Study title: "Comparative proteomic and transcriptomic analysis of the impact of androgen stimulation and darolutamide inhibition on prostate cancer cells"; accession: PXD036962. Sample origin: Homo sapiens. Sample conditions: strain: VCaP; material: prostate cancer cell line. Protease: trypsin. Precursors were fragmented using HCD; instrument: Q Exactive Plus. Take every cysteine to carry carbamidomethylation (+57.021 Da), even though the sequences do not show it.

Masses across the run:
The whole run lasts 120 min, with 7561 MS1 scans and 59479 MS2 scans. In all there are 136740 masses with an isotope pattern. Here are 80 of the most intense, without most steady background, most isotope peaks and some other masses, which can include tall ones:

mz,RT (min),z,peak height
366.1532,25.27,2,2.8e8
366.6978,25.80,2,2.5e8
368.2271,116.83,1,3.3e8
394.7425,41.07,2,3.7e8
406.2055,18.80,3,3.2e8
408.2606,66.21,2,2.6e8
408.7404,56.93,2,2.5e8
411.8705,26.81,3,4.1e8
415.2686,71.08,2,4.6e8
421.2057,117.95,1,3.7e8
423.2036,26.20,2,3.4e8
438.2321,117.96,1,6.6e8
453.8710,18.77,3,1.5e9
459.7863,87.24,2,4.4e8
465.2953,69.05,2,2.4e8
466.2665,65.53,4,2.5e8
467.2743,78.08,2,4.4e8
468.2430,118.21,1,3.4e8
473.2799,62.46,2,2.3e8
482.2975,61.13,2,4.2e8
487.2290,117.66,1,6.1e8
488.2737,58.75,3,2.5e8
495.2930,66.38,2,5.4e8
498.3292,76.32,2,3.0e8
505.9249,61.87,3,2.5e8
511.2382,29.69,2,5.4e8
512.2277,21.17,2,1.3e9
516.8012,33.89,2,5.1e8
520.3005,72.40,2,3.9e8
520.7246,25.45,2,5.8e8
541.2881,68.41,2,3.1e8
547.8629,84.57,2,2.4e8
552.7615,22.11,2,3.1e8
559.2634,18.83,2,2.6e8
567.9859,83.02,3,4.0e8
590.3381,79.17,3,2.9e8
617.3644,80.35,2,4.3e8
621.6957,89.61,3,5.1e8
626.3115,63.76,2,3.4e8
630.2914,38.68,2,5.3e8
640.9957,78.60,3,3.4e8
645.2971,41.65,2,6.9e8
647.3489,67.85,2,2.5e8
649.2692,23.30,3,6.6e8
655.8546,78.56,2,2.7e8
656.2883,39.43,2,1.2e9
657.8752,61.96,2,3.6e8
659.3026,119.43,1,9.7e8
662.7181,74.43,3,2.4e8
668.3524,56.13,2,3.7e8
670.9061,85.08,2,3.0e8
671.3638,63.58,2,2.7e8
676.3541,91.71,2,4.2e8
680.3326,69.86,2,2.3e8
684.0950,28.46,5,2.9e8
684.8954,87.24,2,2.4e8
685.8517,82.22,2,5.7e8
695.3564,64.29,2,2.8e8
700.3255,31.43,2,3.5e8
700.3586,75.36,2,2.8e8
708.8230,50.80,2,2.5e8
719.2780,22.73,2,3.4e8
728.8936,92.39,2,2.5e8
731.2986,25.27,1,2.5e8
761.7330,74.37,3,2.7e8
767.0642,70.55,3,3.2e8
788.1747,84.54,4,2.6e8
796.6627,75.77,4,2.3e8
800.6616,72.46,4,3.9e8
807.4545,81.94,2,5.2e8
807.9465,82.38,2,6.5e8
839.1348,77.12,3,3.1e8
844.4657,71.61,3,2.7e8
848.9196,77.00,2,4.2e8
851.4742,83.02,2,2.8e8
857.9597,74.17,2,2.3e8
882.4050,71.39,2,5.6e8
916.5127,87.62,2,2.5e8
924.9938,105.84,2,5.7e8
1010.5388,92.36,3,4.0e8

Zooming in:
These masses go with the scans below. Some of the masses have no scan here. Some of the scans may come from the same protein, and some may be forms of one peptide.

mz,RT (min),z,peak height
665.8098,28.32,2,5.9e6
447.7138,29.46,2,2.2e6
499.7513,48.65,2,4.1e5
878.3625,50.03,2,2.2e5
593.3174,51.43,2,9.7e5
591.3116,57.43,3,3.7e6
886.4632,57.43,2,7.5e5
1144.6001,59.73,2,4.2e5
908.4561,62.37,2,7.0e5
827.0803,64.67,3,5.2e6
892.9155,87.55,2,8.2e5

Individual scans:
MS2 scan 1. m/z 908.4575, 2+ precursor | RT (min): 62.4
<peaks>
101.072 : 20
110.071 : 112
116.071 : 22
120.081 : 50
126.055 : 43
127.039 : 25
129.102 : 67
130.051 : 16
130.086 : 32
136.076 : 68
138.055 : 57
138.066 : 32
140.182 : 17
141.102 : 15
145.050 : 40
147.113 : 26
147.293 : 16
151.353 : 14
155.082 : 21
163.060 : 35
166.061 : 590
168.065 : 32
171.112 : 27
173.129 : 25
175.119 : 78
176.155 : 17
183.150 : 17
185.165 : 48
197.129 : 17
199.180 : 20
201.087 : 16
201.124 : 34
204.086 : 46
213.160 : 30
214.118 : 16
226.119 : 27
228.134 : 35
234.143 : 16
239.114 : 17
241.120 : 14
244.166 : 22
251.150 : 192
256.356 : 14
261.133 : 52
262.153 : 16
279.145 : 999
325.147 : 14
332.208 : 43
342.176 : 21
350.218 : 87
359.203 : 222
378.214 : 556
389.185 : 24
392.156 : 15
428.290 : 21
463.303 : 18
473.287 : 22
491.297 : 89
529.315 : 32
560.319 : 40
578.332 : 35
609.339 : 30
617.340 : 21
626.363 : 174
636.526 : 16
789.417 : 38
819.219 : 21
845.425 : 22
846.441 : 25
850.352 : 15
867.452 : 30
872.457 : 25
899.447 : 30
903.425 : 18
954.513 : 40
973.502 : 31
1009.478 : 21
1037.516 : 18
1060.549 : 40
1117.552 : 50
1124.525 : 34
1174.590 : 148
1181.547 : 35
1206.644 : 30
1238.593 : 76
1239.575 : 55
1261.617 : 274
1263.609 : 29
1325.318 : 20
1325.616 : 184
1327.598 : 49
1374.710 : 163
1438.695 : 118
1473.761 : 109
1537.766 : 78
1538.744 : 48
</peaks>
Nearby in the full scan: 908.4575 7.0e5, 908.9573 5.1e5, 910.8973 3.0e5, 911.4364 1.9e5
First choice: [+27.9949]-HIVLSGGSTM[+15.9949]YPGLPSR (confidence 0.90)
From: Actin-related protein 2 (ACTR2, P61160)
Ions assigned: 110.071 (immonium H) | 136.076 (immonium Y) | 138.066 (a1) | 155.082 (int. PG) | 166.061 (b1) | 171.112 (int. GL) | 173.129 (int. LS-CO) | 175.119 (y1) | 185.165 (int. IV-CO) | 201.124 (int. LS) | 213.160 (int. IV) | 251.150 (a2) | 261.133 (b2-H2O) | 262.153 (y2) | 279.145 (b2) | 342.176 (y3-NH3) | 350.218 (a3) | 359.203 (y3) | 378.214 (b3) | 463.303 (a4) | 473.287 (b4-H2O) | 491.297 (b4) | 529.315 (y5) | 560.319 (b5-H2O) | 578.332 (b5) | 609.339 (y6-NH3) | 617.340 (b6-H2O) | 626.363 (y6) | 789.417 (y7) | 872.457 (y8-CH4SO) | 899.447 (precursor-H2O++) | 1009.478 (b10-H2O) | 1037.516 (y9) | 1060.549 (y10-CH4SO) | 1124.525 (y10) | 1174.590 (y12-CH4SO) | 1181.547 (y11) | 1238.593 (y12) | 1261.617 (y13-CH4SO) | 1325.616 (y13) | 1374.710 (y14-CH4SO) | 1438.695 (y14) | 1473.761 (y15-CH4SO) | 1537.766 (y15)

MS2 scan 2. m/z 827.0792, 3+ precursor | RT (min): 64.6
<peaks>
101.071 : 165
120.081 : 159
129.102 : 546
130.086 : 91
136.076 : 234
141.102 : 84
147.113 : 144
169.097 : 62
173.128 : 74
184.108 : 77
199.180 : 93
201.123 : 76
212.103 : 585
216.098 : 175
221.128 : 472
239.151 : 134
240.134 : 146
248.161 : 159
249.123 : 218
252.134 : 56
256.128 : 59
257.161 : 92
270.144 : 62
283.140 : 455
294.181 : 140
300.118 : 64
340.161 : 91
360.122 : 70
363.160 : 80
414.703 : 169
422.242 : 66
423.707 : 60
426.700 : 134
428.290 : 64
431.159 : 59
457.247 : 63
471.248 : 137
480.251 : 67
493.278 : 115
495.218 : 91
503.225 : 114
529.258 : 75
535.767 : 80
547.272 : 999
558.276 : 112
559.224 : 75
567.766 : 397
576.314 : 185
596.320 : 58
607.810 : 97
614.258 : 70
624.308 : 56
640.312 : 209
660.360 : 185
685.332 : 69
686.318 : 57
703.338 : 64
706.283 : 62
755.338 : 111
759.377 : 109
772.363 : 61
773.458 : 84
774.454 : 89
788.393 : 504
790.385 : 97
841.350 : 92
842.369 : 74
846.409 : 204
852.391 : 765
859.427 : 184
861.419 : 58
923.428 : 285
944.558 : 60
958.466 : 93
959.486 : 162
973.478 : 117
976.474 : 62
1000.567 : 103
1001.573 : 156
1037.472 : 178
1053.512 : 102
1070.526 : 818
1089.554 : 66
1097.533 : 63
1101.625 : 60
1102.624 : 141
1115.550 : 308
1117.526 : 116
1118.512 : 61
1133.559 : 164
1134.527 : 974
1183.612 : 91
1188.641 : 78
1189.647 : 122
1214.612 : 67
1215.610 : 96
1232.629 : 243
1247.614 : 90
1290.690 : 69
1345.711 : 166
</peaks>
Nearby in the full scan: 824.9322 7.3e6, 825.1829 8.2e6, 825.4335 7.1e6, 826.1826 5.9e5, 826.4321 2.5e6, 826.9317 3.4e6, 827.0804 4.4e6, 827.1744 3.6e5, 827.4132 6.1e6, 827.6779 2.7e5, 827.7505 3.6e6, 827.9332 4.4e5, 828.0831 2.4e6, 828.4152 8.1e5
First choice: KQPAGNYSLSSVLPNAPDM[+15.9949]AQFK (confidence 0.99)
From: ADP-ribosylation factor GTPase-activating protein 3 (ARFGAP3, Q9NP61)
Ions assigned: 101.071 (immonium Q) | 120.081 (b2-H2O++) | 129.102 (y1-H2O) | 130.086 (y1-NH3) | 136.076 (immonium Y) | 147.113 (y1) | 169.097 (b3-NH3++) | 173.128 (int. SL-CO) | 184.108 (int. PN-CO) | 201.123 (int. SL) | 212.103 (int. PN) | 239.151 (b2-H2O) | 240.134 (b2-NH3) | 257.161 (b2) | 283.140 (int. PNA) | 294.181 (y2) | 340.161 (int. PAGN) | 360.122 (int. PDM[+15.9949]) | 414.703 (b8-H2O++) | 422.242 (y3) | 423.707 (b8++) | 426.700 (y7++) | 431.159 (int. APDM[+15.9949]) | 471.248 (b9-H2O++) | 480.251 (b9++) | 493.278 (y4) | 495.218 (int. PNAPD) | 503.225 (int. PAGNY) | 535.767 (y10-CH4SO++) | 558.276 (b11-H2O++) | 567.766 (y10++) | 576.314 (y5-CH4SO) | 596.320 (b6) | 607.810 (b12-H2O++) | 624.308 (y11++) | 640.312 (y5) | 706.283 (int. PDM[+15.9949]AQF) | 755.338 (y6) | 759.377 (b7) | 788.393 (y7-CH4SO) | 846.409 (b8) | 852.391 (y7) | 859.427 (y8-CH4SO) | 923.428 (y8) | 959.486 (b9) | 973.478 (y9-CH4SO) | 1037.472 (y9) | 1070.526 (y10-CH4SO) | 1115.550 (b11-H2O) | 1133.559 (b11) | 1134.527 (y10) | 1183.612 (y11-CH4SO) | 1214.612 (b12-H2O) | 1215.610 (b12-NH3) | 1232.629 (b12) | 1247.614 (y11) | 1345.711 (b13)

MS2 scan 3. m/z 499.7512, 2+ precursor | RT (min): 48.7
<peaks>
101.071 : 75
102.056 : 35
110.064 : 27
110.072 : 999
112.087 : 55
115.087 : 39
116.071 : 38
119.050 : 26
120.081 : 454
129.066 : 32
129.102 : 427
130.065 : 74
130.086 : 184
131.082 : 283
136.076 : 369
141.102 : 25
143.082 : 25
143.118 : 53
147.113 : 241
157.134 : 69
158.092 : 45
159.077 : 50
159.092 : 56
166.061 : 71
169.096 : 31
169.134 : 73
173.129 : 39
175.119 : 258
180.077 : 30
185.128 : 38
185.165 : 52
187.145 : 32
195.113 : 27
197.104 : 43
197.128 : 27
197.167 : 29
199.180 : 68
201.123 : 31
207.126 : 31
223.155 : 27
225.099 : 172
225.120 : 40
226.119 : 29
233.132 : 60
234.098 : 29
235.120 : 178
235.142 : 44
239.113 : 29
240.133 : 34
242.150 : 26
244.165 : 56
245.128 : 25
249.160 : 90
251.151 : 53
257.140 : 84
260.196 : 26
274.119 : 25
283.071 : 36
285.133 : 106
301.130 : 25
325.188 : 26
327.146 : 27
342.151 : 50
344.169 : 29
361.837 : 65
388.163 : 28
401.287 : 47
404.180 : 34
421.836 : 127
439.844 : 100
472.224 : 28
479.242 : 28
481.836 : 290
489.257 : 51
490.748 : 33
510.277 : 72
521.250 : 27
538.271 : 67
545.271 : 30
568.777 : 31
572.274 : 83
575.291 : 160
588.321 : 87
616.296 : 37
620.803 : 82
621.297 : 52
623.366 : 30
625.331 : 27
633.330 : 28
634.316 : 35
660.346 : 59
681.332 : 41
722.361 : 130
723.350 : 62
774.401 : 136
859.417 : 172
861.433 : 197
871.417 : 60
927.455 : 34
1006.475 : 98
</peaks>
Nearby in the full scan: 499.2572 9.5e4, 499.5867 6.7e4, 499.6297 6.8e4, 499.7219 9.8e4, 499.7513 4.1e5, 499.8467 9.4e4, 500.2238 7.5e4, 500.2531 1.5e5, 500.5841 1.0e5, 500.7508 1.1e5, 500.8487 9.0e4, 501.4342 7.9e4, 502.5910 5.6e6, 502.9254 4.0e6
First choice: HSWVGAWR (confidence 0.75)
From: Killer cell lectin-like receptor subfamily G member 2 (KLRG2, A4D1S0), if the peptide is right
Ions assigned: 110.072 (immonium H) | 112.087 (immonium R-NH3) | 158.092 (y1-NH3) | 159.092 (immonium W) | 175.119 (y1) | 197.104 (a2) | 225.099 (b2) | 245.128 (y4++) | 344.169 (y2-NH3) | 472.224 (y4-NH3) | 489.257 (y4) | 490.748 (precursor-H2O++) | 588.321 (y5) | 774.401 (y6) | 861.433 (y7)

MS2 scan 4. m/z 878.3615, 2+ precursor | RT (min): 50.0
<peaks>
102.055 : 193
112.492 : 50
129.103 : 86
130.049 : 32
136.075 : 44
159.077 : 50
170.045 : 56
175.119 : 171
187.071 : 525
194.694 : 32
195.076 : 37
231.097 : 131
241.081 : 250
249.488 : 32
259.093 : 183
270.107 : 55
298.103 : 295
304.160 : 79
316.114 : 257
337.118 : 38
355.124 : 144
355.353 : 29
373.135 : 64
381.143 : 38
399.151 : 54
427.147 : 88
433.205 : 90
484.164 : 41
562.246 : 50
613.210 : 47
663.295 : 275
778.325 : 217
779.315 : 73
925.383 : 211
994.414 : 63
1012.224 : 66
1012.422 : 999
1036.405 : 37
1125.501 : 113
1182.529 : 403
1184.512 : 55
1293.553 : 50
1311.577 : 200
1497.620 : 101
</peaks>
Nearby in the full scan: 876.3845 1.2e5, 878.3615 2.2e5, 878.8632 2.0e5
First choice: EEGEEGISFDTEEER (confidence 0.99)
From: Pre-mRNA-splicing factor ATP-dependent RNA helicase PRP16 (DHX38, Q92620)
Ions assigned: 102.055 (a1) | 159.077 (int. EG-CO) | 175.119 (y1) | 187.071 (int. EG) | 231.097 (a2) | 241.081 (b2-H2O) | 259.093 (b2) | 298.103 (b3-H2O) | 304.160 (y2) | 316.114 (b3) | 373.135 (int. GEEG) | 427.147 (b4-H2O) | 433.205 (y3) | 562.246 (y4) | 613.210 (b6-H2O) | 663.295 (y5) | 778.325 (y6) | 925.383 (y7) | 994.414 (y8-H2O) | 1012.422 (y8) | 1125.501 (y9) | 1182.529 (y10) | 1293.553 (y11-H2O) | 1311.577 (y11) | 1497.620 (y13)

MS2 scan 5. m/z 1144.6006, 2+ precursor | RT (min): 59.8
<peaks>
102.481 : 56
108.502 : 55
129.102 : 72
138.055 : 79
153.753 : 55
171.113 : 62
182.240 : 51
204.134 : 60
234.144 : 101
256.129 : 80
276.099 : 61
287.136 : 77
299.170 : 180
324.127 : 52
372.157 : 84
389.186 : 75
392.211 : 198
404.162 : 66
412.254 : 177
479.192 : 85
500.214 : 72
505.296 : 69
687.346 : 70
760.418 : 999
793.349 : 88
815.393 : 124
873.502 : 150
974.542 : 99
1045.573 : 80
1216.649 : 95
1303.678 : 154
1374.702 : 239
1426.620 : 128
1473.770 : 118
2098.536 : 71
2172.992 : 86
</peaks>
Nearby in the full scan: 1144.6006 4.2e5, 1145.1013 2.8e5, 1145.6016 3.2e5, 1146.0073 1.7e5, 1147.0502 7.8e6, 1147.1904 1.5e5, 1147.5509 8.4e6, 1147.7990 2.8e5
First choice: AVQLM[+15.9949]QQVASNGATLPSALSASK (confidence 0.99)
From: BAR/IMD domain-containing adapter protein 2 (BAIAP2, Q9UQB8)
Ions assigned: 129.102 (y1-H2O) | 171.113 (b2) | 234.144 (y2) | 256.129 (int. PSA) | 276.099 (int. M[+15.9949]Q) | 299.170 (b3) | 389.186 (int. QLM[+15.9949]) | 392.211 (y4) | 412.254 (b4) | 505.296 (y5) | 687.346 (b6) | 760.418 (y8) | 815.393 (b7) | 873.502 (y9) | 974.542 (y10) | 1045.573 (y11) | 1216.649 (y13) | 1303.678 (y14) | 1374.702 (y15) | 1473.770 (y16)

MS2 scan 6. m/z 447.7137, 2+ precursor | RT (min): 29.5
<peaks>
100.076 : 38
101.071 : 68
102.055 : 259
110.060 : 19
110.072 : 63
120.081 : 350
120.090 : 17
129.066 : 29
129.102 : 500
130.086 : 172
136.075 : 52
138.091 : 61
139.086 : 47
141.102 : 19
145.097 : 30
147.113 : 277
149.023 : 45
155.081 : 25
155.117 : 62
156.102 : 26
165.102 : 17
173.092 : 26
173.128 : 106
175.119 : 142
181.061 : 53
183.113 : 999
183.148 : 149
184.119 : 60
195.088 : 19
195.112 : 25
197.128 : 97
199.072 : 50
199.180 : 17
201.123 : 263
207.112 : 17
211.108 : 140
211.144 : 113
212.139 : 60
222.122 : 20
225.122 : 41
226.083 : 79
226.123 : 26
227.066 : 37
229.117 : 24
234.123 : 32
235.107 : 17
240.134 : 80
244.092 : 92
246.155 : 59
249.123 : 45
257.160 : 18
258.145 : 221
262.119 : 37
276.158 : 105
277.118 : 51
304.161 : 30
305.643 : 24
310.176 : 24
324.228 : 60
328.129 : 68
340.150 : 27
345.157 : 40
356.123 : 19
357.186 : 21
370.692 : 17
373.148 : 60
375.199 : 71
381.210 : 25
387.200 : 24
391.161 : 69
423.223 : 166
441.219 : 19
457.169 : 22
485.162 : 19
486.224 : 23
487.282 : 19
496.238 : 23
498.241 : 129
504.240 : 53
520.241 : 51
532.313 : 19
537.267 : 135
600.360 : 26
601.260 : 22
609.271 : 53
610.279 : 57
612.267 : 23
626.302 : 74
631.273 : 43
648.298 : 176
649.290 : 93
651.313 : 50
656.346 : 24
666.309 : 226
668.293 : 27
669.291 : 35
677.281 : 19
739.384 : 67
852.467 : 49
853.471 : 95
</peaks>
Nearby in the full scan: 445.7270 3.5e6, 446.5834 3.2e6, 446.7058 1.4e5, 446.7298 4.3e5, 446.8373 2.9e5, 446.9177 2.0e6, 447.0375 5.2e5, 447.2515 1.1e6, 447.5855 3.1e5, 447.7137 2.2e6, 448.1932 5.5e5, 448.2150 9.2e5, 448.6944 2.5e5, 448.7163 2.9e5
First choice: EVENFEK (confidence 0.98)
From: LINE-1 retrotransposable element ORF1 protein (L1RE1, Q9UN81) (or a close relative)
Ions assigned: 102.055 (a1) | 120.081 (immonium F) | 129.102 (y1-H2O) | 130.086 (y1-NH3) | 147.113 (y1) | 201.123 (a2) | 211.108 (b2-H2O) | 229.117 (b2) | 258.145 (y2-H2O) | 276.158 (y2) | 340.150 (b3-H2O) | 373.148 (int. ENF-H2O) | 391.161 (int. ENF) | 423.223 (y3) | 520.241 (y4-NH3) | 537.267 (y4) | 601.260 (b5-H2O) | 648.298 (y5-H2O) | 666.309 (y5)
Probably mixed in: M[+15.9949]KPILLQGHER, 3+, precursor 446.58. Ions: 175.119 (y1) | 304.161 (y2) | 441.219 (y3) | 498.241 (y4) | 626.302 (y5) | 739.384 (y6) | 852.467 (y7)

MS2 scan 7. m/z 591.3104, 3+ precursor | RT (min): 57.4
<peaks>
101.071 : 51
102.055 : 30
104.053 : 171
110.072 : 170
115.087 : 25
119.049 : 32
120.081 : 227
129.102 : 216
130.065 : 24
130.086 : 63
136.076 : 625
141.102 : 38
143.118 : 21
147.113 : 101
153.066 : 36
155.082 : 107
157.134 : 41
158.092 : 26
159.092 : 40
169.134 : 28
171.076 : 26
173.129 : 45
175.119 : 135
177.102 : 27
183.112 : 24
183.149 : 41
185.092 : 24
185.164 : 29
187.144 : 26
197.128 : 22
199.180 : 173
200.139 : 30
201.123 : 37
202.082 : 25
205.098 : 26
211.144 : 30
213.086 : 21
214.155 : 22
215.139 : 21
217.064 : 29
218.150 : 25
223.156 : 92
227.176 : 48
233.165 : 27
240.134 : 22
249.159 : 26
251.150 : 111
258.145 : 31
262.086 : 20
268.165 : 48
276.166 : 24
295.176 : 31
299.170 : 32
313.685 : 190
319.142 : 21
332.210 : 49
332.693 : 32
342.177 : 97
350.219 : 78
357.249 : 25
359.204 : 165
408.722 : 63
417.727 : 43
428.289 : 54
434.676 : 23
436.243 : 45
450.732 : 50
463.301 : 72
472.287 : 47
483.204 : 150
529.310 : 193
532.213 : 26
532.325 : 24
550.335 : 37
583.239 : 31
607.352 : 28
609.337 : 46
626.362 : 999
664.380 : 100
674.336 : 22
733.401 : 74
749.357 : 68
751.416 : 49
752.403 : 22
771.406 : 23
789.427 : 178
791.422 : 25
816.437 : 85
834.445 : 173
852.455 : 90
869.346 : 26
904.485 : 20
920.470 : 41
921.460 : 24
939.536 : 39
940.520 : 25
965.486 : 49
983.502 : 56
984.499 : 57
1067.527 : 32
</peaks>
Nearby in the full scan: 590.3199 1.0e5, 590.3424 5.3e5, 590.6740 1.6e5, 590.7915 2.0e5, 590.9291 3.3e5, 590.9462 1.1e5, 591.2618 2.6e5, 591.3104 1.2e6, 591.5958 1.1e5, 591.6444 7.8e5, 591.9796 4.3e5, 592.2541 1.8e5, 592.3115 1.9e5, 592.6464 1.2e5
Relative to scan 1, the neutral mass is about 43.99 Da lighter. The peaks in common include scan 1's y1, y3, y5, y6 and y7.
First choice: HIVLSGGSTMYPGLPSR (confidence 0.99)
From: Actin-related protein 2 (ACTR2, P61160)
Ions assigned: 104.053 (immonium M) | 110.072 (immonium H) | 136.076 (immonium Y) | 155.082 (int. PG) | 158.092 (y1-NH3) | 173.129 (int. LS-CO) | 175.119 (y1) | 183.112 (int. LS-H2O) | 183.149 (int. LP-CO) | 185.092 (int. PS) | 201.123 (int. LS) | 202.082 (int. SGG) | 211.144 (int. LP) | 223.156 (a2) | 240.134 (int. LSG-H2O) | 251.150 (b2) | 258.145 (int. LSG) | 268.165 (int. PGL) | 295.176 (b6-H2O++) | 313.685 (y6++) | 332.210 (b3-H2O) | 332.693 (b7++) | 342.177 (y3-NH3) | 350.219 (b3) | 359.204 (y3) | 417.727 (b9-H2O++) | 463.301 (b4) | 472.287 (y4) | 529.310 (y5) | 532.325 (b5-H2O) | 550.335 (b5) | 607.352 (b6) | 609.337 (y6-NH3) | 626.362 (y6) | 664.380 (b7) | 733.401 (b8-H2O) | 751.416 (b8) | 771.406 (y7-H2O) | 789.427 (y7) | 834.445 (b9-H2O) | 852.455 (b9) | 920.470 (y8) | 965.486 (b10-H2O) | 983.502 (b10) | 984.499 (b10 13C)

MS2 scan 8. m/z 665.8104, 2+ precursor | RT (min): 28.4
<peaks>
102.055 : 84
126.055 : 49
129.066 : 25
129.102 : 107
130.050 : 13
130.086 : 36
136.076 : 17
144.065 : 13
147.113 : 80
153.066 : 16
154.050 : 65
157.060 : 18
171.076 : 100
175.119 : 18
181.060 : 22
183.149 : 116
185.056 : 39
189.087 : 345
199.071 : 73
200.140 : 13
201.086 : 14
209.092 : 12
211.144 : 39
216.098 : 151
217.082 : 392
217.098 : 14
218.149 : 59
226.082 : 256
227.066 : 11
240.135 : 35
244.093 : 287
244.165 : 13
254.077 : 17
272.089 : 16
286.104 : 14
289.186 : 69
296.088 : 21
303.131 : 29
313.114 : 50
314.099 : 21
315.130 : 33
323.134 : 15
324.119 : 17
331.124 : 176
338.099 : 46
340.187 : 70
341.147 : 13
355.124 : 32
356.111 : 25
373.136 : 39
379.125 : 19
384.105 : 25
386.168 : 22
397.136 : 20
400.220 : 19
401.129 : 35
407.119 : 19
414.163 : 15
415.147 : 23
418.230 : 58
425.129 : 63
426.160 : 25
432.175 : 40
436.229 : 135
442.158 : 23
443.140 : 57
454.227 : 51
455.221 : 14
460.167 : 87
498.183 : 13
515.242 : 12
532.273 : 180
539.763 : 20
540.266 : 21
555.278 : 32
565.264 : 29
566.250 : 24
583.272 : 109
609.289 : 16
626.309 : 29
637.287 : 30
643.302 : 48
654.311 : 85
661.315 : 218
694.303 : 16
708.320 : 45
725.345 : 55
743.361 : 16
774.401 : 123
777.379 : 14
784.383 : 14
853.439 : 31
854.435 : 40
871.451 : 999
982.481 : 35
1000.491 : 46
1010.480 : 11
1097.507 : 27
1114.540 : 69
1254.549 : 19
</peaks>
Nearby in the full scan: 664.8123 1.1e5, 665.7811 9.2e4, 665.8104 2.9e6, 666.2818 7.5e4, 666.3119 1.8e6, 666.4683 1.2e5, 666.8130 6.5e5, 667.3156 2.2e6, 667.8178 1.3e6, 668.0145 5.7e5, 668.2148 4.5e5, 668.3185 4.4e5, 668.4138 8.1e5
First choice: SENEPIENEAAK (confidence 0.99)
From: Succinate--CoA ligase [GDP-forming] subunit beta, mitochondrial (SUCLG2, Q96I99)
Ions assigned: 102.055 (immonium E) | 129.102 (y1-H2O) | 130.086 (y1-NH3) | 147.113 (y1) | 183.149 (int. PI-CO) | 189.087 (a2) | 199.071 (b2-H2O) | 200.140 (y2-H2O) | 201.086 (int. EA) | 211.144 (int. PI) | 216.098 (int. EN-CO) | 217.082 (b2) | 218.149 (y2) | 226.082 (int. EN-H2O) | 244.093 (int. EN) | 289.186 (y3) | 303.131 (a3) | 313.114 (b3-H2O) | 314.099 (b3-NH3) | 315.130 (int. NEA) | 323.134 (int. NEP-H2O) | 331.124 (b3) | 340.187 (int. EPI) | 341.147 (int. NEP) | 355.124 (int. ENE-H2O) | 373.136 (int. ENE) | 386.168 (int. NEAA) | 400.220 (y4-H2O) | 418.230 (y4) | 432.175 (a4) | 436.229 (y8++) | 442.158 (b4-H2O) | 443.140 (b4-NH3) | 454.227 (int. NEPI) | 460.167 (b4) | 515.242 (y5-NH3) | 532.273 (y5) | 583.272 (int. PIENE) | 643.302 (y6-H2O) | 654.311 (int. PIENEA) | 661.315 (y6) | 774.401 (y7) | 853.439 (y8-H2O) | 871.451 (y8) | 982.481 (y9-H2O) | 1000.491 (y9) | 1097.507 (y10-NH3) | 1114.540 (y10)

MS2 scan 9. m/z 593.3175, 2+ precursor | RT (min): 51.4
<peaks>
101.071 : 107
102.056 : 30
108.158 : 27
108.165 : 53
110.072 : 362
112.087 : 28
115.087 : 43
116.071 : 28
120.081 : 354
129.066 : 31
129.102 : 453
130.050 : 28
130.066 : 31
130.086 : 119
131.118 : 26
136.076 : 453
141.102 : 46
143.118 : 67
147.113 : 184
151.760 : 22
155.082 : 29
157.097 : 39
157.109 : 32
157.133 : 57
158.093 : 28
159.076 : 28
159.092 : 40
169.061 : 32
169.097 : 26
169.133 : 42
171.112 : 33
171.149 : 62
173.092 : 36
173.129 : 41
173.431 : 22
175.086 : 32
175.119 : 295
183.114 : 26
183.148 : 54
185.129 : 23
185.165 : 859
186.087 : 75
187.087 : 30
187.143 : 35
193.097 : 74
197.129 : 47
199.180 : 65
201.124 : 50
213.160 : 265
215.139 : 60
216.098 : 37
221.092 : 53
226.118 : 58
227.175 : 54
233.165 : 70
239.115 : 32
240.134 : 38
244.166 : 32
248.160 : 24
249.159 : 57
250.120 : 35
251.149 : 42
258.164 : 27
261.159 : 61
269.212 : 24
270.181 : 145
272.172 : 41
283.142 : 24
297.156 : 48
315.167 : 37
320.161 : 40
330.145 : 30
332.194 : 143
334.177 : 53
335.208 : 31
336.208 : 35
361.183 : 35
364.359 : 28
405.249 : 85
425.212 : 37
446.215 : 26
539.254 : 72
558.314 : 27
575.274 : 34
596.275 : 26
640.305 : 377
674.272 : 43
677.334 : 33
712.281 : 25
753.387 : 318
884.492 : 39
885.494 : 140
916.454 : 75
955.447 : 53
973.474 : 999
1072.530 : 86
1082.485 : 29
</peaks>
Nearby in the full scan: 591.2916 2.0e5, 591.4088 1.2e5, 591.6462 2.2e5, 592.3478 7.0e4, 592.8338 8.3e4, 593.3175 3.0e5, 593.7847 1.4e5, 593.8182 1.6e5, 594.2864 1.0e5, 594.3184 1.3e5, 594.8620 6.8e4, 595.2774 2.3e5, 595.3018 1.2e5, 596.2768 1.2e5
First choice: LVGYITNYSR (confidence 0.99)
From: Glutathione-specific gamma-glutamylcyclotransferase 2 (CHAC2, Q8WUX2)
Ions assigned: 112.087 (immonium R-NH3) | 129.102 (int. VG-CO) | 136.076 (immonium Y) | 157.097 (int. VG) | 157.109 (y1-H2O) | 158.093 (y1-NH3) | 175.119 (y1) | 185.165 (a2) | 187.143 (int. IT-CO) | 193.097 (int. GY-CO) | 197.129 (int. IT-H2O) | 213.160 (b2) | 215.139 (int. IT) | 216.098 (int. TN) | 221.092 (int. GY) | 270.181 (b3) | 320.161 (int. VGY) | 334.177 (int. GYI) | 425.212 (y3) | 539.254 (y4) | 640.305 (y5) | 753.387 (y6) | 916.454 (y7) | 973.474 (y8) | 1072.530 (y9)

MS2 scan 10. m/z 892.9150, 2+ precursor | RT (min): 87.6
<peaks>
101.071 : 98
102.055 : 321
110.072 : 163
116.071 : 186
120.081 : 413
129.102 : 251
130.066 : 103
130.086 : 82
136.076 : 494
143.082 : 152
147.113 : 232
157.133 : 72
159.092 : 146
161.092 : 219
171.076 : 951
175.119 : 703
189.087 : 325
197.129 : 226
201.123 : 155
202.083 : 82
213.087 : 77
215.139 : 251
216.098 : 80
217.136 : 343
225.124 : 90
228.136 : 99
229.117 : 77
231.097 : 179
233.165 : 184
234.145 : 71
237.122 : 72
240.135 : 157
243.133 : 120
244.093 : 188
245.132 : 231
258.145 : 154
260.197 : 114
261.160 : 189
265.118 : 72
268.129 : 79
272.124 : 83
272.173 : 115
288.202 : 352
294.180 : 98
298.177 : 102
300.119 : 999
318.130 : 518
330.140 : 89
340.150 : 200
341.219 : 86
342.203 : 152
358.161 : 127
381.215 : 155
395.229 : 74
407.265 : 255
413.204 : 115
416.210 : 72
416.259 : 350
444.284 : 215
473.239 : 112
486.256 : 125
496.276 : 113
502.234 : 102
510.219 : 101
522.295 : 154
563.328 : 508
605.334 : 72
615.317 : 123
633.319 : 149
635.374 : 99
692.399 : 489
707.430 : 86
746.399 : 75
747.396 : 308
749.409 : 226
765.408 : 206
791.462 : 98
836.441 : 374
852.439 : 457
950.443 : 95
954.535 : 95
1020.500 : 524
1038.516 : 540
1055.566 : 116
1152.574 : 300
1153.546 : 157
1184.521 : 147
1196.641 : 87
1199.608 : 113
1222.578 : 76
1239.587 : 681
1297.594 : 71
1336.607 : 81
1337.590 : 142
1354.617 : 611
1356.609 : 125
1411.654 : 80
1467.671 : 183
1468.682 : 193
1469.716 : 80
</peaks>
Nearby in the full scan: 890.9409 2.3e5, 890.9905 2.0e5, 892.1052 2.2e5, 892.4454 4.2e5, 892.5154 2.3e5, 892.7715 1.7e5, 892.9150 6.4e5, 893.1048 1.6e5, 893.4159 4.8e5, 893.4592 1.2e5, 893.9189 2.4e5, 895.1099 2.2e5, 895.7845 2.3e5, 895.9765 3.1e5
First choice: STELDSNW[+15.9949]SWFQLR (confidence 0.50); STELDSNWSW[+15.9949]FQLR (confidence 0.25)
The fragments leave the site open.
From: ADP-ribosylation factor GTPase-activating protein 3 (ARFGAP3, Q9NP61), if the peptide is right
Ions assigned (best match): 101.071 (immonium Q) | 102.055 (immonium E) | 120.081 (immonium F) | 159.092 (immonium W) | 161.092 (a2) | 171.076 (b2-H2O) | 175.119 (y1) | 189.087 (b2) | 201.123 (int. LD-CO) | 202.083 (int. SN) | 213.087 (int. TE-H2O) | 215.139 (int. EL-CO) | 225.124 (int. EL-H2O) | 229.117 (int. LD) | 231.097 (int. TE) | 243.133 (int. EL) | 288.202 (y2) | 300.119 (b3-H2O) | 318.130 (b3) | 340.150 (int. ELD-H2O) | 358.161 (int. ELD) | 413.204 (b4-H2O) | 416.259 (y3) | 563.328 (y4) | 749.409 (y5) | 836.441 (y6) | 1020.500 (y7-H2O) | 1038.516 (y7) | 1239.587 (y9) | 1336.607 (y10-H2O) | 1337.590 (y10-NH3) | 1354.617 (y10)

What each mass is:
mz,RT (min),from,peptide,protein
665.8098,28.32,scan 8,SENEPIENEAAK,SUCLG2
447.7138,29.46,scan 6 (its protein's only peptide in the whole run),EVENFEK,L1RE1 (or a close relative) (rests on one peptide)
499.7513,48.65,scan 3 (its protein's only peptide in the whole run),HSWVGAWR (uncertain),"KLRG2, if the peptide is right (rests on one peptide)"
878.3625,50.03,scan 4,EEGEEGISFDTEEER,DHX38
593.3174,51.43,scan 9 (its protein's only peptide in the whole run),LVGYITNYSR,CHAC2 (rests on one peptide)
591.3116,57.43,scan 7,HIVLSGGSTMYPGLPSR,ACTR2
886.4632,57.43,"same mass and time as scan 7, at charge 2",HIVLSGGSTMYPGLPSR,ACTR2
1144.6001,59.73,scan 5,AVQLM[+15.9949]QQVASNGATLPSALSASK,BAIAP2
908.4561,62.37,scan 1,[+27.9949]-HIVLSGGSTM[+15.9949]YPGLPSR,ACTR2
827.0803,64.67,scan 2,KQPAGNYSLSSVLPNAPDM[+15.9949]AQFK,ARFGAP3
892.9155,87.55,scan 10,STELDSNW[+15.9949]SWFQLR (uncertain),"ARFGAP3, if the peptide is right"